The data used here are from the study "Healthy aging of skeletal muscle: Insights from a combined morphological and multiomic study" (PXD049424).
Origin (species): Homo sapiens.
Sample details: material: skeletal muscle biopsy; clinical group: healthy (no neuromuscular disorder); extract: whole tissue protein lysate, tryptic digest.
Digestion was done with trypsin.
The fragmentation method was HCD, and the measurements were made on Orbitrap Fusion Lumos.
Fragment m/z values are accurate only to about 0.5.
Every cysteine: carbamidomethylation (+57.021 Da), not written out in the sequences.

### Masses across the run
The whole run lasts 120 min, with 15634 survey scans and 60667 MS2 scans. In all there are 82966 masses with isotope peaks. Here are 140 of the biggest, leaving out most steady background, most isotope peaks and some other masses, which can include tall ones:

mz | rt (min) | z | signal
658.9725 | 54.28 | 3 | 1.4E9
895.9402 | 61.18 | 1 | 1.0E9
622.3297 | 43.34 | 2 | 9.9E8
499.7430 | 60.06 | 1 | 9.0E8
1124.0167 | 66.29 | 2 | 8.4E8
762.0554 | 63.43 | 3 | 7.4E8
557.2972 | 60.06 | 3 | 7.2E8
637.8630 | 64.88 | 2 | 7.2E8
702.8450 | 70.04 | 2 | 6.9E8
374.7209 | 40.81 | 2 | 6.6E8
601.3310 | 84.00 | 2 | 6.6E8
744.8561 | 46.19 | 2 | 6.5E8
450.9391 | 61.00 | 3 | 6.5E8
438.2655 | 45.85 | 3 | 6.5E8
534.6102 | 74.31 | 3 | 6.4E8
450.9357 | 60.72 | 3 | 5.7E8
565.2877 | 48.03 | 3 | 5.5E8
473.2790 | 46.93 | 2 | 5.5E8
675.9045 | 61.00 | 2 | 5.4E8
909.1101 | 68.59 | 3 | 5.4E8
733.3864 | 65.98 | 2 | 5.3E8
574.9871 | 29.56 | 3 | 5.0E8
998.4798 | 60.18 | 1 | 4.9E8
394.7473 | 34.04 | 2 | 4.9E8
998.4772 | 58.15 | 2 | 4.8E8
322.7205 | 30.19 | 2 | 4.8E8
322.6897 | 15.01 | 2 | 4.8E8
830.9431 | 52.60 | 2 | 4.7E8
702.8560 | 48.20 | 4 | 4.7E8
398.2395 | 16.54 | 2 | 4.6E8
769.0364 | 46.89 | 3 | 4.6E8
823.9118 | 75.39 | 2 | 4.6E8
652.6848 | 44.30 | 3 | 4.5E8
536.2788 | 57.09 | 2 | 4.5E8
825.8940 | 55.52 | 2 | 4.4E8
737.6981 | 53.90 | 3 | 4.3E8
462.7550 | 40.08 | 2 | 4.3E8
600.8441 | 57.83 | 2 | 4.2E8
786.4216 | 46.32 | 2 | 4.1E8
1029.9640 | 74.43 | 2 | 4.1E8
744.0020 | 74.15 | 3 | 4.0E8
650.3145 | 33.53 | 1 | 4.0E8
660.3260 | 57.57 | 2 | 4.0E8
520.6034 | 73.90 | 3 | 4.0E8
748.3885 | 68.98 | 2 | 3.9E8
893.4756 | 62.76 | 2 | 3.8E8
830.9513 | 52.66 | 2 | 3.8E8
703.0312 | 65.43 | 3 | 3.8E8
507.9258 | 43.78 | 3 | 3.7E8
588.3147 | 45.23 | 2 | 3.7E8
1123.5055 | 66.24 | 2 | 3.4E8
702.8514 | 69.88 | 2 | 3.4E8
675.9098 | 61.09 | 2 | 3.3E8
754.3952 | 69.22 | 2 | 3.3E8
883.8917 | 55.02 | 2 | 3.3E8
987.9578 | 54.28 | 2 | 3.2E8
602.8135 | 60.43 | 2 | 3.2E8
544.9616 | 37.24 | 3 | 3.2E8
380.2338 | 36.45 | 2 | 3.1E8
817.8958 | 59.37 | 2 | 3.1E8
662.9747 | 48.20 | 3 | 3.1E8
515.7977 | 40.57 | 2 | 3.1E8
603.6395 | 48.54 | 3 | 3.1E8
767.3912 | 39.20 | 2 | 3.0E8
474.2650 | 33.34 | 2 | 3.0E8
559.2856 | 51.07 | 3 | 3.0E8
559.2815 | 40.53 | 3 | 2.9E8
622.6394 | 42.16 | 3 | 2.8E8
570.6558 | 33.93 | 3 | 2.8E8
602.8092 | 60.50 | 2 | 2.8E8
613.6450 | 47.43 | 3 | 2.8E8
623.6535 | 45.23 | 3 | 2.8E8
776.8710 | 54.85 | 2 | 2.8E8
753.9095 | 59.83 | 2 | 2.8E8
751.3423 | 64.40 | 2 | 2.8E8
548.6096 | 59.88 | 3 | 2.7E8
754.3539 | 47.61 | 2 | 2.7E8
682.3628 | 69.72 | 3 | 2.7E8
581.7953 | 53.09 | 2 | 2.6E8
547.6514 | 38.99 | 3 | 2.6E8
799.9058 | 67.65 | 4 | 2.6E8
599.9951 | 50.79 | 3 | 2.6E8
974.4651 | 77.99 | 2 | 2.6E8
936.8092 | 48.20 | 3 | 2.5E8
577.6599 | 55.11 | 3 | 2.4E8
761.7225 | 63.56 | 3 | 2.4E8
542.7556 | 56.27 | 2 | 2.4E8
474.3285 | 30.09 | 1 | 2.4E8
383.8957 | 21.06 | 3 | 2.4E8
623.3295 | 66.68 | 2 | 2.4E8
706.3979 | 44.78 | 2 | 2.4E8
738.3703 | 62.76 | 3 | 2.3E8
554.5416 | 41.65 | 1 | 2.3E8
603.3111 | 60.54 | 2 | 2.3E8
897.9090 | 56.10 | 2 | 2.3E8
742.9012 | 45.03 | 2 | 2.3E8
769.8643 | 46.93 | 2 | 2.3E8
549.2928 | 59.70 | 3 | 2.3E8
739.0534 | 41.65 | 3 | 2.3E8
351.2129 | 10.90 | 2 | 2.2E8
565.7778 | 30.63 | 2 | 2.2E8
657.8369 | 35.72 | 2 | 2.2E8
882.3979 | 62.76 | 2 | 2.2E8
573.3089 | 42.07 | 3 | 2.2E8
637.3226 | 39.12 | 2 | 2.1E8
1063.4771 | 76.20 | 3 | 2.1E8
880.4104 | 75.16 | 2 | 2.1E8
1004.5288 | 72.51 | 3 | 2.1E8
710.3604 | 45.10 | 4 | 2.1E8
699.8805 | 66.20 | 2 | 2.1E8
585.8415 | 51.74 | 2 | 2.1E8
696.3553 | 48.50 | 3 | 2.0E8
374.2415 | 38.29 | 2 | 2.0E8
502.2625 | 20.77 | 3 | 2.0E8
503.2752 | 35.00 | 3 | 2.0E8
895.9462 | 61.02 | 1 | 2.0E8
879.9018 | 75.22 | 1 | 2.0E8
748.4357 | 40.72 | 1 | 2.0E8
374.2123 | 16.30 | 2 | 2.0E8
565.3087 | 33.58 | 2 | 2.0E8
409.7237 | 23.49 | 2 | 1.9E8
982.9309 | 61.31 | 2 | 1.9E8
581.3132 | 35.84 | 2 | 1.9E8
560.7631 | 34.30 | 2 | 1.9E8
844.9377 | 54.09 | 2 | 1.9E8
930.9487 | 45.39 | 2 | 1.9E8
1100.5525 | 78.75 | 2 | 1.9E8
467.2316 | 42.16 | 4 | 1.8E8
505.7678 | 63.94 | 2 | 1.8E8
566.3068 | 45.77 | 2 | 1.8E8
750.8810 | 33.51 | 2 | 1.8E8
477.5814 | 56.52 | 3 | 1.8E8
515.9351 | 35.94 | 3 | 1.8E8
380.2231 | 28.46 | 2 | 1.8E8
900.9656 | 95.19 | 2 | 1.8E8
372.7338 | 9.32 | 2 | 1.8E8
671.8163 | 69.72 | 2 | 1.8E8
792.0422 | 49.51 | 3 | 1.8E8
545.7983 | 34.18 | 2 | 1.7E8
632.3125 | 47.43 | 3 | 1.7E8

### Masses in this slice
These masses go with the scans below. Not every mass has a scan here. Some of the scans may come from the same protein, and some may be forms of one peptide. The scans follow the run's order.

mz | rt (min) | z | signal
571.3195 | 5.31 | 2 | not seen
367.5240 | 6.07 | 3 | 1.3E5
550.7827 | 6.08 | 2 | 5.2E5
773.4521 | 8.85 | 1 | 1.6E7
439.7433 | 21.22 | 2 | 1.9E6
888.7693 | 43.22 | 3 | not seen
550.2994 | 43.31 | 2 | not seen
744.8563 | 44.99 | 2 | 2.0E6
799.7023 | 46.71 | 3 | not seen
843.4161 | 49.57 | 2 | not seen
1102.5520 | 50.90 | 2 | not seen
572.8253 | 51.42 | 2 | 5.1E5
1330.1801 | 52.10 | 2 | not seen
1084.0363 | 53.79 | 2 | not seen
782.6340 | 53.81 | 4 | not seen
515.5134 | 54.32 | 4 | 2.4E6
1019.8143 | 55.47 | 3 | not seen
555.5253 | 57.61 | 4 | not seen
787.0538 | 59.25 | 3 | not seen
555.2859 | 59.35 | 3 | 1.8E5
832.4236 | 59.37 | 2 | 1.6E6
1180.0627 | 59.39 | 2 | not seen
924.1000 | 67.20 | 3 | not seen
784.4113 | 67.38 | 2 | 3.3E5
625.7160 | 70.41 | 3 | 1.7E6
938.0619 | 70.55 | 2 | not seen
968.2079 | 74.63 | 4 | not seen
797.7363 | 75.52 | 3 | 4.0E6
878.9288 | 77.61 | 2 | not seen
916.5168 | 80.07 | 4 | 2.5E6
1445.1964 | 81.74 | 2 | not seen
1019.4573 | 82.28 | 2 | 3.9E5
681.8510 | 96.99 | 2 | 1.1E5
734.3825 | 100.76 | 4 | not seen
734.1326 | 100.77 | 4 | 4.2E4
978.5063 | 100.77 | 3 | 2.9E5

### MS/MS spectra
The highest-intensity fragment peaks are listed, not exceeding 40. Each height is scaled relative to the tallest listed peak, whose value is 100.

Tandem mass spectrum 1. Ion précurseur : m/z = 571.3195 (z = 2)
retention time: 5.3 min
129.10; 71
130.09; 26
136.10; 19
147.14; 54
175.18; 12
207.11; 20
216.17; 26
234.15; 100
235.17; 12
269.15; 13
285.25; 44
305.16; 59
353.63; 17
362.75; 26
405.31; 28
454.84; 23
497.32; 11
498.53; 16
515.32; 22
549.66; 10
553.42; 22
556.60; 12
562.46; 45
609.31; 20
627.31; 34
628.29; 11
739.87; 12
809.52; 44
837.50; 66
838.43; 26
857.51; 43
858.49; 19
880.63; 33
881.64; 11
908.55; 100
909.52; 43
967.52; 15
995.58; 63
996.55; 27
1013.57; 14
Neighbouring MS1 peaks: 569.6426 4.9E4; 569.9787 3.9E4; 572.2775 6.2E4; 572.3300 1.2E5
Annotated peaks:
y(1) 147.14
y(2) 234.15
y(3) 305.16
y(5) 515.32
y(9) 857.51
y(10) 1013.57
b(2) 129.10
b(3) 285.25
b(7) 627.31
b(8)(2+) 362.75
b(9) 837.50
b(10) 908.55
b(10)(2+) 454.84
b(11) 995.58
y(2)-H2O 216.17
y(5)-H2O 497.32
b(7)-H2O 609.31
a(11) 967.52
b(11)(2+) or y(10)-H2O(2+) 498.53
prec-H2O(2+) 562.46
b(7) 13C 628.29
b(9) 13C 838.43
y(9) 13C 858.49
b(10) 13C 909.52
Candidate sequences:
#1 AGRPGTSPLASK | very strong

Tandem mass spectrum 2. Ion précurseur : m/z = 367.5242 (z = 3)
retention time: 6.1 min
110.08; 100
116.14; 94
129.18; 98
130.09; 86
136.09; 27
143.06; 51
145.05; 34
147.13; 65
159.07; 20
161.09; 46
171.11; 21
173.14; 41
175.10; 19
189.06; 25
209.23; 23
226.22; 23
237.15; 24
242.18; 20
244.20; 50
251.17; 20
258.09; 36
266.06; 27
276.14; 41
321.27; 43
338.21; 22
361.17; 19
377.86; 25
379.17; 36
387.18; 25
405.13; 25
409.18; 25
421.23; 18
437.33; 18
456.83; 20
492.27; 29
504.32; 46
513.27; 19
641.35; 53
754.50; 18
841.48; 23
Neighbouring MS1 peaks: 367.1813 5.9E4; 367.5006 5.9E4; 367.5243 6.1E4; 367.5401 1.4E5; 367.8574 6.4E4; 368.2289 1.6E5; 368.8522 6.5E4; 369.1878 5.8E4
Annotated peaks:
y(1) 147.13
y(2) 276.14
y(3) 405.13
y(4) 504.32
y(5) 641.35
y(5)(2+) 321.27
y(6) 754.50
y(6)(2+) 377.86
y(7) 841.48
y(7)(2+) 421.23
y(8)(2+) 456.83
b(2) 189.06
y(1)-H2O 129.18
y(3)-H2O 387.18
b(2)-H2O 171.11
b(3)-H2O 242.18
a(2) 161.09
H immonium 110.08
Candidate sequences:
#1 STASLHVEEK | very strong

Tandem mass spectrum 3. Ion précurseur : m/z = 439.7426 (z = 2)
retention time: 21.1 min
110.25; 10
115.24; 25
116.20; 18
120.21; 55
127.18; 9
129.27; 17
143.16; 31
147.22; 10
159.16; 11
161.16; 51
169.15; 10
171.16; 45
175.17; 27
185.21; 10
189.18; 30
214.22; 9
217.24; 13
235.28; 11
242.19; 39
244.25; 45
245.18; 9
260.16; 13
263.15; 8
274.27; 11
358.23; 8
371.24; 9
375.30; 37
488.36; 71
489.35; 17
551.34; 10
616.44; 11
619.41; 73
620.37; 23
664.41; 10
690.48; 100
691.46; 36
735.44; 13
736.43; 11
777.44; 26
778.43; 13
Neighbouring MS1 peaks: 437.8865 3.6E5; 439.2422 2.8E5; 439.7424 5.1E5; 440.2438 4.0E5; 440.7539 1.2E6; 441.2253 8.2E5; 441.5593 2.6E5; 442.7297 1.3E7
Annotated peaks:
y(1) 175.17
y(2) 274.27
y(3) 375.30
y(4) 488.36
y(5) 619.41
y(6) 690.48
y(7) 777.44
b(2) 189.18
b(3) 260.16
y(3)-NH3 358.23
b(2)-H2O 171.16
b(3)-H2O 242.19
a(2) 161.16
y(4) 13C 489.35
y(5) 13C 620.37
y(6) 13C 691.46
y(7) 13C 778.43
Candidate sequences:
#1 TSAMLTVR | very strong

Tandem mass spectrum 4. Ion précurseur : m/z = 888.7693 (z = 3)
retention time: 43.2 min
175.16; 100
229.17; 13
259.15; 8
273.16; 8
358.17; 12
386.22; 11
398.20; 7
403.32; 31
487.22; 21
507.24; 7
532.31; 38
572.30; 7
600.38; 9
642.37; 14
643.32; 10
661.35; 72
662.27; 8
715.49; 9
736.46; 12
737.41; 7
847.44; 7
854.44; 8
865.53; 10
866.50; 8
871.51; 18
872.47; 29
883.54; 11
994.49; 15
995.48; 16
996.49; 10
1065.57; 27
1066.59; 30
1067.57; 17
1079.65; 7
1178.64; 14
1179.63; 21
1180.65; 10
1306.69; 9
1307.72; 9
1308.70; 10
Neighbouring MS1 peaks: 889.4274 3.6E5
Annotated peaks:
y(1) 175.16
y(4) 507.24
y(6) 736.46
y(7) 865.53
y(8) 994.49
y(9) 1065.57
y(10) 1178.64
y(11) 1306.69
b(3) 398.20
b(5) 642.37
b(15)(3+) 600.38
y(7)-H2O 847.44
a(7) 871.51
y(6) 13C 737.41
Candidate sequences:
#1 RLQEDKEQMAQQLAEETQGFQR selected as M+1 | strong

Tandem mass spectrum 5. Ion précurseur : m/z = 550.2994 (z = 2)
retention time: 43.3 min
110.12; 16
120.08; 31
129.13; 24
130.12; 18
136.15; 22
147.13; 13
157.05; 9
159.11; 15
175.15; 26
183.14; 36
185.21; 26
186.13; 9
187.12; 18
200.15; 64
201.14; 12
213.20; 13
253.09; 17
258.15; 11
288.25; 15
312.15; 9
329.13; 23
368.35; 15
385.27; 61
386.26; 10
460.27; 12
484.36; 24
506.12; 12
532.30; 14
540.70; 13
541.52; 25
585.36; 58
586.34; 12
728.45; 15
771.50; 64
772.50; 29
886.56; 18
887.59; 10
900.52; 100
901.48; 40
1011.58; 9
Annotated peaks:
y(1) 175.15
y(2) 288.25
y(3) 385.27
y(4) 484.36
y(5) 585.36
y(6) 771.50
y(7) 900.52
b(2) 200.15
b(3) 329.13
y(1)-H2O 157.05
y(3)-NH3 368.35
y(8)-NH3 1011.58
b(2)-NH3 183.14
b(3)-NH3 312.15
prec-H2O(2+) 541.52
W immonium 159.11
y(3) 13C 386.26
y(5) 13C 586.34
y(6) 13C 772.50
y(7) 13C 901.48
Candidate sequences:
#1 AQEWTVPIR | very strong

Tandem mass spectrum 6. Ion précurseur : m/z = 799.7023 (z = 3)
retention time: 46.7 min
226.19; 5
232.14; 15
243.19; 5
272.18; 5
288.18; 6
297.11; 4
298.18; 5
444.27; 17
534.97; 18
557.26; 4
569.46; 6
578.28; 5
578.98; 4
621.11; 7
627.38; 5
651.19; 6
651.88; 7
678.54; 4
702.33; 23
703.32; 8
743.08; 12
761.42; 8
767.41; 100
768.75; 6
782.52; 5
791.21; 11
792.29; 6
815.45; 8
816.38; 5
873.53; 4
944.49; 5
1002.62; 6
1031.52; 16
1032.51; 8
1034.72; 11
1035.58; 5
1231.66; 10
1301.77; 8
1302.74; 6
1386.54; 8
Annotated peaks:
y(2) 232.14
y(6) 702.33
y(7) 815.45
y(8) 944.49
y(9) 1031.52
y(11) 1231.66
b(2) 288.18
b(10)(2+) 627.38
b(9)-H3PO4(2+) 534.97
b(10)-H3PO4(2+) 578.28
b(12)-H3PO4(2+) 678.54
b(13)-H3PO4(2+) 743.08
b(18)-H3PO4(2+) 1034.72
prec-H3PO4(3+) 767.41
y(6) 13C 703.32
y(7) 13C 816.38
y(9) 13C 1032.51
Candidate sequences:
#1 RMS[Phospho]REPTLDSISELPEEDGR | weak
#2 RMSREPT[Phospho]LDSISELPEEDGR | very weak
#3 RMSREPTLDS[Phospho]ISELPEEDGR | very weak
The peaks do not settle the modification site.

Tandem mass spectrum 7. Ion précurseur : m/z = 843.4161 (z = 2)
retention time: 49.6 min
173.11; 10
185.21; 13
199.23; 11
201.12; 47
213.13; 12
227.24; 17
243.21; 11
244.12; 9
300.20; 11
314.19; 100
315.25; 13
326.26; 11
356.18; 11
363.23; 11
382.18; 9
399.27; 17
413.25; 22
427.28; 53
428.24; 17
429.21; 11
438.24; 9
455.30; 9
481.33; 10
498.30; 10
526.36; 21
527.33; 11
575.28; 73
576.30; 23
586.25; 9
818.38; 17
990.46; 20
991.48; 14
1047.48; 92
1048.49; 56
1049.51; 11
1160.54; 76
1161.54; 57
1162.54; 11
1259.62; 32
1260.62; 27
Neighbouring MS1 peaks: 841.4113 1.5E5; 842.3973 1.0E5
Annotated peaks:
y(3) 363.23
y(5) 575.28
y(7) 818.38
y(9) 990.46
y(10) 1047.48
y(11) 1160.54
y(12) 1259.62
b(2) 201.12
b(3) 314.19
b(4) 427.28
b(5) 526.36
a(2) 173.11
a(4) 399.27
a(5) 498.30
b(4) 13C 428.24
y(5) 13C 576.30
y(9) 13C 991.48
y(10) 13C 1048.49
y(11) 13C 1161.54
y(12) 13C 1260.62
Candidate sequences:
#1 AELLVLGGDNEPDSEK | very strong

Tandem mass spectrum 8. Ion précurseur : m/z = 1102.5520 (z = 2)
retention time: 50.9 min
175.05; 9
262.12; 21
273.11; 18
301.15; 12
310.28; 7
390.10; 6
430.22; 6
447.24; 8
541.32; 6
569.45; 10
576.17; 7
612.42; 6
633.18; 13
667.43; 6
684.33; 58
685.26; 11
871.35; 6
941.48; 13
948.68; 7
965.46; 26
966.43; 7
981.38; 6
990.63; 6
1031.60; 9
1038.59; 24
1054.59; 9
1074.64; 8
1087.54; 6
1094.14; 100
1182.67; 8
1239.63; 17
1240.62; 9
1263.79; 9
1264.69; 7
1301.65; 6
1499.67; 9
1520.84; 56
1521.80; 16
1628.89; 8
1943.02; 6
Annotated peaks:
y(1) 175.05
y(2) 262.12
y(5) 576.17
y(11) 1263.79
y(14) 1520.84
b(5) 569.45
b(6) 684.33
b(9) 941.48
b(10) 1054.59
b(11) 1182.67
b(14) 1499.67
b(15) 1628.89
b(18) 1943.02
b(6)-NH3 667.43
a(5) 541.32
a(12) 1301.65
b(6) 13C 685.26
y(11) 13C 1264.69
y(14) 13C 1521.80
Candidate sequences:
#1 RVLAEDAGEIQFVAENAESR | strong

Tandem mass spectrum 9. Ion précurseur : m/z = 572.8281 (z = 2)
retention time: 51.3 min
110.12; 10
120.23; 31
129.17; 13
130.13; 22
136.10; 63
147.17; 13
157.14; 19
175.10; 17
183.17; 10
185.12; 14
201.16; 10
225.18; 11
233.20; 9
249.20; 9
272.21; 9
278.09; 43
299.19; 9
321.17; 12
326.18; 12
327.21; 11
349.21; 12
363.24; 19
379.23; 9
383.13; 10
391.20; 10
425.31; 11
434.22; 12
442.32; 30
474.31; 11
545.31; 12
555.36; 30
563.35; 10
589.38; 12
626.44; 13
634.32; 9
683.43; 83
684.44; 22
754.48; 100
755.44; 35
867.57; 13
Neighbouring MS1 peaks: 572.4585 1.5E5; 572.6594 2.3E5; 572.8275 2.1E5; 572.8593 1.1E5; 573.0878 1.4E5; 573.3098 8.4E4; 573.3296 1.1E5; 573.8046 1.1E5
Annotated peaks:
y(1) 175.10
y(4) 442.32
y(5) 555.36
y(6) 626.44
y(7) 683.43
y(8) 754.48
y(9) 867.57
b(3) 278.09
b(4) 391.20
y(1)-H2O 157.14
y(4)-NH3 425.31
a(4) 363.24
a(5) 434.22
Y immonium 136.10
y(7) 13C 684.44
y(8) 13C 755.44
Candidate sequences:
#1 GGYIAGALPGLR | very strong

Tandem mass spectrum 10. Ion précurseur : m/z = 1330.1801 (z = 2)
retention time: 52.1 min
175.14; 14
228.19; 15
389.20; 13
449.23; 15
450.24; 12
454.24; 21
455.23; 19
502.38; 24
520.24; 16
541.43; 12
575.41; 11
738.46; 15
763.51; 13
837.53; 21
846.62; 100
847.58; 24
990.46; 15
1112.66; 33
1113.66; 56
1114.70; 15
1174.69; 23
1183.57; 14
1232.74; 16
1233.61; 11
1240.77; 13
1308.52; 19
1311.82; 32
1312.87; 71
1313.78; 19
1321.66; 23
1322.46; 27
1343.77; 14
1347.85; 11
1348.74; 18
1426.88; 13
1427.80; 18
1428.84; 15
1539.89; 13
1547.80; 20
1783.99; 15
Annotated peaks:
y(1) 175.14
y(3) 389.20
y(4) 502.38
y(6) 738.46
y(10) 1112.66
y(11) 1240.77
y(12) 1311.82
y(13) 1426.88
y(14) 1539.89
y(16) 1783.99
y(21)(2+) 1174.69
b(4) 449.23
b(5) 520.24
b(7) 763.51
b(12) 1348.74
b(14) 1547.80
Candidate sequences:
#1 TPLHANELN[Deamidated]EIDAQPGGYHVLTLR | moderate
#2 TPLHANELNEIDAQ[Deamidated]PGGYHVLTLR | very weak
The peaks do not settle the modification site.

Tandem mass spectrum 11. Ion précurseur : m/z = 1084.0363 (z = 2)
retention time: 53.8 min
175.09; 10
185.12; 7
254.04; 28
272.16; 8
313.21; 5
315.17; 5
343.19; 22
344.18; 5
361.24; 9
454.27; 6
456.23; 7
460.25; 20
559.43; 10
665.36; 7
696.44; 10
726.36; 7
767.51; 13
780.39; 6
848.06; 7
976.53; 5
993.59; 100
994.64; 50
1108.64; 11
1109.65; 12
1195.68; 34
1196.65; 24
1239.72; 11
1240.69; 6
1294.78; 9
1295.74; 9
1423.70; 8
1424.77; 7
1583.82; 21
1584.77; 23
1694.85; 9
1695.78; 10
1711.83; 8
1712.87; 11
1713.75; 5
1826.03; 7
Annotated peaks:
y(1) 175.09
y(2) 361.24
y(3) 460.25
y(4) 559.43
y(5) 696.44
y(6) 767.51
y(8) 993.59
y(9) 1108.64
y(10) 1195.68
y(11) 1294.78
y(12) 1423.70
y(13) 1583.82
y(14) 1711.83
b(3) 272.16
b(4) 343.19
b(5) 456.23
y(8)-NH3 976.53
y(14)-NH3 1694.85
b(3)-H2O 254.04
b(7)-H2O 726.36
a(4) 315.17
y(8) 13C 994.64
y(10) 13C 1196.65
y(11) 13C 1295.74
y(12) 13C 1424.77
y(13) 13C 1584.77
y(14)-NH3 13C 1695.78
y(14) 13C 1712.87
Candidate sequences:
#1 GTLALQCEVSDPEAHVVWR | very strong

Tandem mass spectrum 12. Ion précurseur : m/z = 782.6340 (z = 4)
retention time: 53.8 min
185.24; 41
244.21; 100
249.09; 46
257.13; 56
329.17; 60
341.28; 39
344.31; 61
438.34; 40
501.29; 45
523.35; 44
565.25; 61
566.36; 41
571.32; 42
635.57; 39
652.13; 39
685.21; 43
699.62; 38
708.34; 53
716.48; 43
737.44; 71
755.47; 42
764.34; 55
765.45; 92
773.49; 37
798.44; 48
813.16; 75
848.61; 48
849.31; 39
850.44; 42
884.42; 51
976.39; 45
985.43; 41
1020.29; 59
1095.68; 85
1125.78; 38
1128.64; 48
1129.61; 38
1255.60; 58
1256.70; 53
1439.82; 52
Annotated peaks:
y(2) 244.21
y(5) 501.29
y(7) 737.44
y(8) 850.44
y(11) 1095.68
y(12) 1255.60
y(14) 1439.82
y(15)(3+) 523.35
y(16)(2+) 813.16
y(17)(2+) 848.61
y(18)(2+) 884.42
y(21)(2+) 1020.29
b(8) 976.39
b(2)-NH3 249.09
y(12) 13C 1256.70
Candidate sequences:
#1 QHQGTYTCIASNAAGQALCSASLHVSGLPK | strong

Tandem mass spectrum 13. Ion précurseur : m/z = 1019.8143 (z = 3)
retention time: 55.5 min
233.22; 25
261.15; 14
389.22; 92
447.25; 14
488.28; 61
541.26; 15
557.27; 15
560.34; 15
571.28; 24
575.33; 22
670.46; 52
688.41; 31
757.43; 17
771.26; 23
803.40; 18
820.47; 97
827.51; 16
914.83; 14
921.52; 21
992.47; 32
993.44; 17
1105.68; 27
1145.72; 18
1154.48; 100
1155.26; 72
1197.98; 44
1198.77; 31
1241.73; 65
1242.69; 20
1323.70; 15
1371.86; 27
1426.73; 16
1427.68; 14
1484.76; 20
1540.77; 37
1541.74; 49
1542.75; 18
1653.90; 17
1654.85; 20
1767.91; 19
Annotated peaks:
y(4) 447.25
y(8) 921.52
y(9) 992.47
y(11) 1242.69
y(13) 1426.73
y(15) 1540.77
y(15)(2+) 771.26
y(16) 1653.90
y(16)(2+) 827.51
y(22)(2+) 1154.48
y(23)(2+) 1197.98
y(26)(3+) 914.83
y(6)-NH3 688.41
y(29)-H2O(2+) 1484.76
b(6)-NH3 560.34
a(9) 820.47
y(10) or y(21)(2+) 1105.68
y(9) 13C 993.44
y(13) 13C 1427.68
y(16) 13C 1654.85
Candidate sequences:
#1 AGMGPYSSPSEQVLLGGPSHLASEEESQGR | strong

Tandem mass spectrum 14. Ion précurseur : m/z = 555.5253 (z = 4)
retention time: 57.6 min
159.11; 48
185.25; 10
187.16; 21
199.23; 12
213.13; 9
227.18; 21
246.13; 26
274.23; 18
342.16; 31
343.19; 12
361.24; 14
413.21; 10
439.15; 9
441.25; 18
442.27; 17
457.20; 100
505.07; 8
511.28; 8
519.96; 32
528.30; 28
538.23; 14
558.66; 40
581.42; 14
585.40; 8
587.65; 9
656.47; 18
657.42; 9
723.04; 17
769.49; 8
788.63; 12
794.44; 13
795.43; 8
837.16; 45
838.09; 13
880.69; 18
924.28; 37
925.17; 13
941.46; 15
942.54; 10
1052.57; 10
Annotated peaks:
y(6)(2+) 361.24
y(9) 1052.57
y(13)(2+) 723.04
y(14)(2+) 788.63
y(15)(2+) 837.16
y(15)(3+) 558.66
y(16)(2+) 880.69
y(16)(3+) 587.65
y(17)(2+) 924.28
b(2) 187.16
W immonium 159.11
Candidate sequences:
#1 VSWSSPMAAHLSEDAKDFIK | strong

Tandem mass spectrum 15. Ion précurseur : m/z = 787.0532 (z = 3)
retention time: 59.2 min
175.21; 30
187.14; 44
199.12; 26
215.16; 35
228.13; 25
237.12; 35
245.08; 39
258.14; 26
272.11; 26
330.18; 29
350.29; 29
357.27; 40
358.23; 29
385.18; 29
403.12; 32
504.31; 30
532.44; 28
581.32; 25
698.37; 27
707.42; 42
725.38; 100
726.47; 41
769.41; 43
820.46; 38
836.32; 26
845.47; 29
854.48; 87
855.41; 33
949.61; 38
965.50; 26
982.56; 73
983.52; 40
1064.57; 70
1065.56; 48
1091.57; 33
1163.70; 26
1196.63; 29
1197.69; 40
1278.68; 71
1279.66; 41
Annotated peaks:
y(1) 175.21
y(5) 581.32
y(7) 725.38
y(8) 854.48
y(9) 982.56
y(11) 1196.63
b(2) 237.12
b(3) 350.29
b(6) 707.42
b(7) 820.46
b(9) 1064.57
b(10) 1163.70
b(11) 1278.68
y(9)-NH3 965.50
y(10)-H2O(2+) 532.44
y(7) 13C 726.47
y(8) 13C 855.41
y(9) 13C 983.52
b(9) 13C 1065.56
b(11) 13C 1279.66
Candidate sequences:
#1 VHIIEDLEDVDVQEGSSATFR | very strong

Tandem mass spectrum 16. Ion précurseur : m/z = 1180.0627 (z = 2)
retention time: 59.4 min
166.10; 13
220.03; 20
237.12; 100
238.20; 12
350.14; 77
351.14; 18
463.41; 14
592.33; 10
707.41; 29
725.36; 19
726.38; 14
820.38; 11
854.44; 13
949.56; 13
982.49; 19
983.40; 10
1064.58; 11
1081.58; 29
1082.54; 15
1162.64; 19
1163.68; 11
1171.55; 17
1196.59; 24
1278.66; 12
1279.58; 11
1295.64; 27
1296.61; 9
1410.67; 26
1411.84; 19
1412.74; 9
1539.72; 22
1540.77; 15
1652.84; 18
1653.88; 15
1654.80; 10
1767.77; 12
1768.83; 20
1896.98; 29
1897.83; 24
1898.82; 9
Same neutral mass as scan 15, at another charge and at about the same time. Recurring here: scan 15's b(6), b(7), b(9), b(11), y(7), y(8), y(9) and y(11).
Annotated peaks:
y(7) 725.36
y(8) 854.44
y(9) 982.49
y(10) 1081.58
y(11) 1196.59
y(12) 1295.64
y(13) 1410.67
y(14) 1539.72
y(15) 1652.84
y(16) 1767.77
y(17) 1896.98
b(2) 237.12
b(3) 350.14
b(4) 463.41
b(5) 592.33
b(6) 707.41
b(7) 820.38
b(8) 949.56
b(9) 1064.58
b(11) 1278.66
b(3) 13C 351.14
y(9) 13C 983.40
y(10) 13C 1082.54
b(11) 13C 1279.58
y(12) 13C 1296.61
y(13) 13C 1411.84
y(14) 13C 1540.77
y(15) 13C 1653.88
y(17) 13C 1897.83
Candidate sequences:
#1 VHIIEDLEDVDVQEGSSATFR | strong

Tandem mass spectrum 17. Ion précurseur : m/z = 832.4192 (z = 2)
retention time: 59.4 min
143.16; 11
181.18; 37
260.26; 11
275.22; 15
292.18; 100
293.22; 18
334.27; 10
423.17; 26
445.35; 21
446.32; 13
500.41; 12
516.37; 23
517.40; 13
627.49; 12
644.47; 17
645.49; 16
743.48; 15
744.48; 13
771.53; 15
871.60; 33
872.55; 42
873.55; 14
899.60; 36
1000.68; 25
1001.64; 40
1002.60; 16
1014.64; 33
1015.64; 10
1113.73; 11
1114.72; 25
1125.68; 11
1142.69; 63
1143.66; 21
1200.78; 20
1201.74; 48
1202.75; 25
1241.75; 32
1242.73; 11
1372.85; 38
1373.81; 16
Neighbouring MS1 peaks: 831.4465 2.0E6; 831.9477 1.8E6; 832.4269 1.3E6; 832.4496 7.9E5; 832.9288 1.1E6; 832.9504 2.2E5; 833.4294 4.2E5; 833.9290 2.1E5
Annotated peaks:
y(4) 500.41
y(7) 771.53
y(9) 899.60
y(10) 1014.64
y(11) 1142.69
y(12) 1241.75
y(13) 1372.85
b(2) 292.18
b(3) 423.17
y(11)-NH3 1125.68
b(2)-NH3 275.22
y(10) 13C 1015.64
y(11) 13C 1143.66
y(12) 13C 1242.73
y(13) 13C 1373.81
Candidate sequences:
#1 YQMVQDGAAAELLVR | strong

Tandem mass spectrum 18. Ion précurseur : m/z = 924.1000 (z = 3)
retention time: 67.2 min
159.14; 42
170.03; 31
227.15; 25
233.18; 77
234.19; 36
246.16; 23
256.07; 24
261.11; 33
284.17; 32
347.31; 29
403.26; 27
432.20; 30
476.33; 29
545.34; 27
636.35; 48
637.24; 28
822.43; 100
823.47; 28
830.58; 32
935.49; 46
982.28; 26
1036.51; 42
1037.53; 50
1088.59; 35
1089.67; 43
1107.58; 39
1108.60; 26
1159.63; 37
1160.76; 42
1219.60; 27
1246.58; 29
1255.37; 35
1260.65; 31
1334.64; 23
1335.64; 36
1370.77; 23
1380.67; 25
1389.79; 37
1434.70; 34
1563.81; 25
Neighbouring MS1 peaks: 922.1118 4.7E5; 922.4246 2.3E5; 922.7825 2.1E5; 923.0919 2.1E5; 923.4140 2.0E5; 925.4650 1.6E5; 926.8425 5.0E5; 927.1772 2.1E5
Annotated peaks:
y(2) 234.19
y(3) 347.31
y(4) 476.33
y(5) 636.35
y(6) 822.43
y(7) 935.49
y(8) 1036.51
y(9) 1107.58
y(12) 1380.67
y(22)(2+) 1255.37
b(2) 261.11
b(9) 1089.67
b(9)(2+) 545.34
y(22)-H2O(2+) 1246.58
a(2) 233.18
W immonium 159.14
y(6) 13C 823.47
y(9) 13C 1108.60
Candidate sequences:
#1 FIEGLRN[Deamidated]EEATEGDTATLWCELSK | very weak
#2 FIEGLRNEEATEGDTATLWCELSK selected as M+1 | very weak
A deamidated peptide is hard to tell from a heavier isotope of the unmodified one.

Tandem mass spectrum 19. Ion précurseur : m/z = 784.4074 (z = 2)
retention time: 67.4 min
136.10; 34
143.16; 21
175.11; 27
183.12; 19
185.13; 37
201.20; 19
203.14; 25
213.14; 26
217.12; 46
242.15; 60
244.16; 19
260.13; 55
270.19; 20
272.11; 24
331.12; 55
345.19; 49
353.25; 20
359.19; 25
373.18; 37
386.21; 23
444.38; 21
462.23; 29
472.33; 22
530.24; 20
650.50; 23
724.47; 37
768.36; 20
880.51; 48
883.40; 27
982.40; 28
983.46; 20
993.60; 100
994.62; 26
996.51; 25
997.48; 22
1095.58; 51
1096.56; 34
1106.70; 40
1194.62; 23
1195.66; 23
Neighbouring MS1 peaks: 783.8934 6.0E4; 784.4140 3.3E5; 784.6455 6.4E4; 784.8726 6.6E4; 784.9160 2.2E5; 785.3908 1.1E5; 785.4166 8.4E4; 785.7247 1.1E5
Annotated peaks:
y(2) 260.13
y(3) 373.18
y(5) 650.50
y(7) 880.51
y(8) 993.60
y(9) 1106.70
b(2) 217.12
b(3) 331.12
b(4) 462.23
b(10) 1195.66
y(2)-H2O 242.15
Y immonium 136.10
y(8) 13C 994.62
Candidate sequences:
#1 SENMIITEYNLLK | very strong

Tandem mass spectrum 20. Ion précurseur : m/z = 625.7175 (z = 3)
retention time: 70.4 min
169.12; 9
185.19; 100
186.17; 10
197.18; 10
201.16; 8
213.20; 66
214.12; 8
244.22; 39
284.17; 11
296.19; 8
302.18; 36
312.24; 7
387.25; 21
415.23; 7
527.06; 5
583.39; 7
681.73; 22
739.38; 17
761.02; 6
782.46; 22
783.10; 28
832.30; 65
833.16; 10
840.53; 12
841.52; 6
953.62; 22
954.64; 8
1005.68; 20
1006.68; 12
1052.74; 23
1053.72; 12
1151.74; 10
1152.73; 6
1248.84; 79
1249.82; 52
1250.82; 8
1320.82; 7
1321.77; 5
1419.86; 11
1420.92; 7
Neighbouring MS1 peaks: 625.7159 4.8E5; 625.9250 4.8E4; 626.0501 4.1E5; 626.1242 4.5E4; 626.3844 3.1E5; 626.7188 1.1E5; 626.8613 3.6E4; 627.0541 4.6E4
Annotated peaks:
y(2) 244.22
y(5) 583.39
y(7) 840.53
y(8) 953.62
y(9) 1052.74
y(9)(2+) 527.06
y(10) 1151.74
y(11) 1248.84
y(12)(2+) 681.73
y(14)(2+) 782.46
y(15)(2+) 832.30
b(2) 213.20
b(3) 312.24
a(2) 185.19
a(3) 284.17
y(6) or y(13)(2+) 739.38
y(7) 13C 841.52
y(8) 13C 954.64
y(9) 13C 1053.72
y(10) 13C 1152.73
y(11) 13C 1249.82
Candidate sequences:
#1 LVVSDIPVVLTRPLEPK | very strong

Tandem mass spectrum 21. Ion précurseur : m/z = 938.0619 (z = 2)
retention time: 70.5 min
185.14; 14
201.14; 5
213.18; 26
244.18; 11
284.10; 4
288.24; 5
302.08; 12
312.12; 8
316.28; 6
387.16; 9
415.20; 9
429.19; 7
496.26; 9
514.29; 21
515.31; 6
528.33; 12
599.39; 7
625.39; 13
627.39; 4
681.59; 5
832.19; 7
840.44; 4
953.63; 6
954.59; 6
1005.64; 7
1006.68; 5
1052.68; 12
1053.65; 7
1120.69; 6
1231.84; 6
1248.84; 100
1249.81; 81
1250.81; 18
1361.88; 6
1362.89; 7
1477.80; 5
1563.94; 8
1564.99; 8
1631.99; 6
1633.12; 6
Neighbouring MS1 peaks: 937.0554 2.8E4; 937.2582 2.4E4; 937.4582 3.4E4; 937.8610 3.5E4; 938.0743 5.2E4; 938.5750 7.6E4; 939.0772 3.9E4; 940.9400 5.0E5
The same neutral mass as scan 20, at another charge and at about the same time. Shared peaks include that scan's b(3), y(2), y(7), y(8), y(9), y(11), y(12)(2+) and y(15)(2+).
Annotated peaks:
y(2) 244.18
y(7) 840.44
y(8) 953.63
y(9) 1052.68
y(11) 1248.84
y(12)(2+) 681.59
y(14) 1563.94
y(15)(2+) 832.19
b(2) 213.18
b(3) 312.12
b(5) 514.29
b(6) 627.39
b(15) 1631.99
y(11)-NH3 1231.84
b(5)-H2O 496.26
a(2) 185.14
a(3) 284.10
a(6) 599.39
b(5) 13C 515.31
y(9) 13C 1053.65
y(11) 13C 1249.81
y(14) 13C 1564.99
b(15) 13C 1633.12
Candidate sequences:
#1 LVVSDIPVVLTRPLEPK | strong

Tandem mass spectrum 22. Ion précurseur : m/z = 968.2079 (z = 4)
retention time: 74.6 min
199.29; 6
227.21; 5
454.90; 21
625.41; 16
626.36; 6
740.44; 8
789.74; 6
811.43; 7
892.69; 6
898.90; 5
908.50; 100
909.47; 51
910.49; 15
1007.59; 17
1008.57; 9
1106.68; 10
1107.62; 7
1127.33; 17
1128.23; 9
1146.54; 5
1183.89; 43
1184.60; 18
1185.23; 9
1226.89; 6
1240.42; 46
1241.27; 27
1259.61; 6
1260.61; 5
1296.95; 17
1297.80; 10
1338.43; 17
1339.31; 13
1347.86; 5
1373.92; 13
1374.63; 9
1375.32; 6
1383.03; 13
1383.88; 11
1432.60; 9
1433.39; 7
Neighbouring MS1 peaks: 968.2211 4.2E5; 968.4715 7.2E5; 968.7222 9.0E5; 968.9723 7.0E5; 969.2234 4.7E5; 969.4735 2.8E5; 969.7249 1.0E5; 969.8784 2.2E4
Annotated peaks:
y(5) 625.41
y(6) 740.44
y(7) 811.43
y(8) 908.50
y(8)(2+) 454.90
y(9) 1007.59
y(10) 1106.68
y(22)(2+) 1184.60
b(2) 227.21
b(9) 1146.54
b(10) 1259.61
b(20)(2+) 1183.89
b(21)(2+) 1240.42
b(22)(2+) 1296.95
b(24)(2+) 1383.03
b(25)(2+) 1432.60
b(23)-H2O(2+) 1338.43
a(2) 199.29
y(21)(2+) or b(19)(2+) 1127.33
y(5) 13C 626.36
y(8) 13C 909.47
y(9) 13C 1008.57
y(10) 13C 1107.62
b(10) 13C 1260.61
Candidate sequences:
#1 LLEEDDHYMINEDQQGGHQLIITAVVPADMGVYR | strong

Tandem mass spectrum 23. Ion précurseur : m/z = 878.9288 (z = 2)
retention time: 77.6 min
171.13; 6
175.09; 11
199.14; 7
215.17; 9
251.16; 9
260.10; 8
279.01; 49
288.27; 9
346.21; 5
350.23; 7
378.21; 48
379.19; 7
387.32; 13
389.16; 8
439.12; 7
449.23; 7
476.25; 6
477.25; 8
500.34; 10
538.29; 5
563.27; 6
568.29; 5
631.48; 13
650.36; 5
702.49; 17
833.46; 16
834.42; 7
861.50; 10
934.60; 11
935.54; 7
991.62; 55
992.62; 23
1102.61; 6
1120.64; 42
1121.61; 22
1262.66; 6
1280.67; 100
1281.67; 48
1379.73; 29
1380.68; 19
Annotated peaks:
y(1) 175.09
y(2) 288.27
y(3) 387.32
y(4) 500.34
y(5) 631.48
y(6) 702.49
y(7) 833.46
y(8) 934.60
y(9) 991.62
y(10) 1120.64
y(11) 1280.67
y(12) 1379.73
b(2) 279.01
b(3) 378.21
b(4) 477.25
y(10)-H2O 1102.61
y(11)-H2O 1262.66
a(2) 251.16
a(3) 350.23
a(4) 449.23
b(3) 13C 379.19
y(7) 13C 834.42
y(8) 13C 935.54
y(9) 13C 992.62
y(10) 13C 1121.61
y(11) 13C 1281.67
y(12) 13C 1380.68
Candidate sequences:
#1 YDVVCEGTMAMLVIR | very strong

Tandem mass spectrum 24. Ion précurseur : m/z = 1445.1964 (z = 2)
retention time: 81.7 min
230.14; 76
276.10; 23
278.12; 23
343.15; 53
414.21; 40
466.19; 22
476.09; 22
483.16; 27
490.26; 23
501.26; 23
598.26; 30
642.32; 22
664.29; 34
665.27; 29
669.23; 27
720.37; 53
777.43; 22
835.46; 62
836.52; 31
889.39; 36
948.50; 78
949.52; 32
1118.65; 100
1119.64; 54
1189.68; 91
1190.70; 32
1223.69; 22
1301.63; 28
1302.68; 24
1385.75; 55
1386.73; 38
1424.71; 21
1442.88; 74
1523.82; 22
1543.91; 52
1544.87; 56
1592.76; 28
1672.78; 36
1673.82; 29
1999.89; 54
Annotated peaks:
y(2) 276.10
y(4) 490.26
y(6) 720.37
y(7) 835.46
y(8) 948.50
y(10) 1118.65
y(11) 1189.68
y(13) 1385.75
y(14) 1442.88
y(15) 1543.91
y(16) 1672.78
y(19) 1999.89
b(2) 230.14
b(3) 343.15
b(4) 414.21
b(5) 501.26
b(8) 889.39
y(14)-H2O 1424.71
b(5)-H2O 483.16
b(6)-H2O 669.23
y(7) 13C 836.52
y(8) 13C 949.52
y(10) 13C 1119.64
y(11) 13C 1190.70
y(13) 13C 1386.73
y(15) 13C 1544.87
y(16) 13C 1673.82
Candidate sequences:
#1 TQLASWSDPTEETGPVAGILDTETLEK selected as M+1 | strong

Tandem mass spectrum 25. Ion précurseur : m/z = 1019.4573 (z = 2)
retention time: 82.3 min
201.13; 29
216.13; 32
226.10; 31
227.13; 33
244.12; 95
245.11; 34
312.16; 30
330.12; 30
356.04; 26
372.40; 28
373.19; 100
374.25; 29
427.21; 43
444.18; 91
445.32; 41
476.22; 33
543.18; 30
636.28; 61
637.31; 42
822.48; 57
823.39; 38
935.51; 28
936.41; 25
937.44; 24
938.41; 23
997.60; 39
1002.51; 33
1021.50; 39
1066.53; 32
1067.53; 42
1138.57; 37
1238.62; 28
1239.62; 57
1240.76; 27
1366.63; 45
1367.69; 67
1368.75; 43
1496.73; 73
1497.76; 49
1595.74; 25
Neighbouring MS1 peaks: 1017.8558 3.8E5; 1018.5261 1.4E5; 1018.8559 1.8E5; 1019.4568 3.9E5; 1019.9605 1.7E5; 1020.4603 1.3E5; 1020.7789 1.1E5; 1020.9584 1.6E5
Annotated peaks:
y(4) 476.22
y(5) 636.28
y(6) 822.48
y(7) 935.51
y(8) 1066.53
y(10) 1238.62
y(12) 1366.63
b(2) 244.12
b(3) 373.19
b(4) 444.18
b(5) 543.18
b(2)-H2O 226.10
b(2)-NH3 227.13
b(3)-NH3 356.04
b(4)-NH3 427.21
a(2) 216.13
b(3) 13C 374.25
y(6) 13C 823.39
Candidate sequences:
#1 NEEAVEGATAMLWCELSK | strong

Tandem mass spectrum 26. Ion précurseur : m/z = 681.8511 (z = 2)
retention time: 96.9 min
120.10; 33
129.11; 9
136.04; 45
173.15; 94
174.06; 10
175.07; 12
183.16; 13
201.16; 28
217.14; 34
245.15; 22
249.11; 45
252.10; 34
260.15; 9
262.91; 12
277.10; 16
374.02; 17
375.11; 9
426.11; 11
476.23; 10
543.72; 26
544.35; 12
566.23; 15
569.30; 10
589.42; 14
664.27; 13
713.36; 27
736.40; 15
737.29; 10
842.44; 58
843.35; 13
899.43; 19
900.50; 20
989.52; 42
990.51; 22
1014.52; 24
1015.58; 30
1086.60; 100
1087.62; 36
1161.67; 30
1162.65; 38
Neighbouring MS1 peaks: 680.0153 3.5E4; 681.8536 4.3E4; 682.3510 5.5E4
Annotated peaks:
y(1) 175.07
y(4) 566.23
y(5) 713.36
y(6) 842.44
y(7) 989.52
y(8) 1086.60
y(8)(2+) 543.72
b(2) 277.10
b(2)-NH3 260.15
a(2) 249.11
F immonium 120.10
y(6) 13C 843.35
y(7) 13C 990.51
y(8) 13C 1087.62
Candidate sequences:
#1 YLPFEFMIFR | very strong

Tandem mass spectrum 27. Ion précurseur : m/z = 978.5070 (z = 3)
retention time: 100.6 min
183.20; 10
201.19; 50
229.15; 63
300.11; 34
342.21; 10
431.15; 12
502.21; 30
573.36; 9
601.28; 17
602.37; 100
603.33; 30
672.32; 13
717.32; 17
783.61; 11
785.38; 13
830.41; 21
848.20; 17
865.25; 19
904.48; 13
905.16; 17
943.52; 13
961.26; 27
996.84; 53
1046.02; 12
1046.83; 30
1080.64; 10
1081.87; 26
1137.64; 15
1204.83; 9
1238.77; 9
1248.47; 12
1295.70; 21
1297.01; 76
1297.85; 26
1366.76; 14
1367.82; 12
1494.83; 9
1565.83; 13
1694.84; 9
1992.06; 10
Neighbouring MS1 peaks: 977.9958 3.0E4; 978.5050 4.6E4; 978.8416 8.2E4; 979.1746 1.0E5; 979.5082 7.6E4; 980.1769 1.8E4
Annotated peaks:
y(6) 602.37
y(7) 717.32
y(8) 830.41
y(9) 943.52
y(10) 1080.64
y(11) 1137.64
y(12) 1238.77
y(13) 1295.70
y(14) 1366.76
y(15) 1494.83
y(16) 1565.83
y(16)(2+) 783.61
y(17) 1694.84
y(17)(2+) 848.20
y(18)(2+) 904.48
y(19)(2+) 961.26
y(20) 1992.06
y(20)(2+) 996.84
y(21)(2+) 1046.02
y(22)(2+) 1081.87
y(24)(2+) 1204.83
y(25)(2+) 1248.47
y(26)(2+) 1297.01
y(26)(3+) 865.25
b(2) 229.15
b(3) 342.21
a(2) 201.19
y(6) 13C 603.33
y(14) 13C 1367.82
Candidate sequences:
#1 DLLPSDMAVALLEAQAGTGHIIDPATSAR | very strong

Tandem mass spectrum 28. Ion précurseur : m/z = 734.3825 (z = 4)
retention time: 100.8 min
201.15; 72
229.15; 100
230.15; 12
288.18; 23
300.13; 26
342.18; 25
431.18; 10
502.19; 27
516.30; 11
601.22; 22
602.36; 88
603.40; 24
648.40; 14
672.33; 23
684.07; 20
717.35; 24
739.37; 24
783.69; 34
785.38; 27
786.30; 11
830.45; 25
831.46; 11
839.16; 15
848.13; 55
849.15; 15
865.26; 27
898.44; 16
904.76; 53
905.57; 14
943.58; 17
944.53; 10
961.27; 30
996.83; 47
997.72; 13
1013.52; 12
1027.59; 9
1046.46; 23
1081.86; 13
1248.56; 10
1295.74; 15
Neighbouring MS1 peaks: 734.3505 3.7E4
Annotated peaks:
y(6) 602.36
y(7) 717.35
y(8) 830.45
y(9) 943.58
y(13) 1295.74
y(13)(2+) 648.40
y(14)(2+) 684.07
y(16)(2+) 783.69
y(17)(2+) 848.13
y(18)(2+) 904.76
y(19)(2+) 961.27
y(20)(2+) 996.83
y(21)(2+) 1046.46
y(22)(2+) 1081.86
y(25)(2+) 1248.56
b(2) 229.15
b(3) 342.18
b(10) 1013.52
a(2) 201.15
y(15)-NH3(2+) or y(15)-H2O(2+) 739.37
y(6) 13C 603.40
y(8) 13C 831.46
y(9) 13C 944.53
Candidate sequences:
#1 DLLPSDMAVALLEAQAGTGHIIDPATSAR selected as M+1 | moderate
#2 DLLPSDMAVALLEAQ[Deamidated]AGTGHIIDPATSAR | very weak
A deamidated peptide is hard to tell from a heavier isotope of the unmodified one.

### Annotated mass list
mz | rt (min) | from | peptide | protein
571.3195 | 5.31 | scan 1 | AGRPGTSPLASK | OBSCN
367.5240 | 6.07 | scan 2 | STASLHVEEK | OBSCN
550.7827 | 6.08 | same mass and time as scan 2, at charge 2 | STASLHVEEK | OBSCN
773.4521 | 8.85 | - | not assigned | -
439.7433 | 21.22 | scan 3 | TSAMLTVR | OBSCN
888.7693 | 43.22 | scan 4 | RLQEDKEQMAQQLAEETQGFQR selected as M+1 | PLEC
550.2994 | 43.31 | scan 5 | AQEWTVPIR | OBSCN
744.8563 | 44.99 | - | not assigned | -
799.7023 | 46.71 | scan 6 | RMS[Phospho]REPTLDSISELPEEDGR (site uncertain) | OBSCN
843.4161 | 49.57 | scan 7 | AELLVLGGDNEPDSEK | OBSCN
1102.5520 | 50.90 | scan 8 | RVLAEDAGEIQFVAENAESR | OBSCN
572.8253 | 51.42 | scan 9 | GGYIAGALPGLR | OBSCN
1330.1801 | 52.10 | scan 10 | TPLHANELN[Deamidated]EIDAQPGGYHVLTLR (uncertain) | OBSCN, if the peptide is right
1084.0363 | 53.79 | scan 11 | GTLALQCEVSDPEAHVVWR | OBSCN
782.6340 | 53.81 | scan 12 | QHQGTYTCIASNAAGQALCSASLHVSGLPK | OBSCN
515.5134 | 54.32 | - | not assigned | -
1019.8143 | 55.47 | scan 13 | AGMGPYSSPSEQVLLGGPSHLASEEESQGR | OBSCN
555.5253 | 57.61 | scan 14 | VSWSSPMAAHLSEDAKDFIK | OBSCN
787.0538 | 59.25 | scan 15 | VHIIEDLEDVDVQEGSSATFR | OBSCN
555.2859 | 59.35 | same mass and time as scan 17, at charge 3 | YQMVQDGAAAELLVR | OBSCN
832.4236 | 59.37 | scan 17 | YQMVQDGAAAELLVR | OBSCN
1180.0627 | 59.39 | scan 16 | VHIIEDLEDVDVQEGSSATFR | OBSCN
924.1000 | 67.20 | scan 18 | FIEGLRN[Deamidated]EEATEGDTATLWCELSK (only a guess) | OBSCN, if the peptide is right
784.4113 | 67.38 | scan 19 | SENMIITEYNLLK | OBSCN
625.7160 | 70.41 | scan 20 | LVVSDIPVVLTRPLEPK | OBSCN
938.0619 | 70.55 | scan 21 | LVVSDIPVVLTRPLEPK | OBSCN
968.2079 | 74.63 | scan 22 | LLEEDDHYMINEDQQGGHQLIITAVVPADMGVYR | OBSCN
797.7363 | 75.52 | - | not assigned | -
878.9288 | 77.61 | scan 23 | YDVVCEGTMAMLVIR | OBSCN
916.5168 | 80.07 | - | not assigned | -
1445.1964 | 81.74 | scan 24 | TQLASWSDPTEETGPVAGILDTETLEK selected as M+1 | PLEC
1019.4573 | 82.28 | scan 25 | NEEAVEGATAMLWCELSK | OBSCN
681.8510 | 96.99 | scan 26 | YLPFEFMIFR | OBSCN
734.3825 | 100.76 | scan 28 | DLLPSDMAVALLEAQAGTGHIIDPATSAR selected as M+1 (uncertain) | PLEC
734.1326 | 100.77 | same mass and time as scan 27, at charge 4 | DLLPSDMAVALLEAQAGTGHIIDPATSAR | PLEC
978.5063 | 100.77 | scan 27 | DLLPSDMAVALLEAQAGTGHIIDPATSAR | PLEC

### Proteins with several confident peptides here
- Scans 1, 2, 3, 5, 6, 7, 8, 9, 11, 12, 13, 14, 15, 16, 17, 19, 20, 21, 22, 23, 25 and 26: 20 peptides of Obscurin (OBSCN, Q5VST9). These scans cover residues 2261-2280, 2462-2478, 2662-2680, 2872-2886, 2905-2914, 3005-3025, 3458-3475, 3615-3622, 4024-4038, 4748-4767, 4823-4834, 5165-5198, 5442-5471, 6305-6313, 6442-6457, 6680-6699, 6904-6915, 7317-7326, 7632-7661 and 7794-7806 of its 7968 residues. Scans 10 and 18 may belong here too.
- Scans 4, 24, 27 and 28: 3 peptides of Plectin (PLEC, Q15149). These scans cover residues 2482-2503, 3184-3212 and 4402-4428 of its 4684 residues.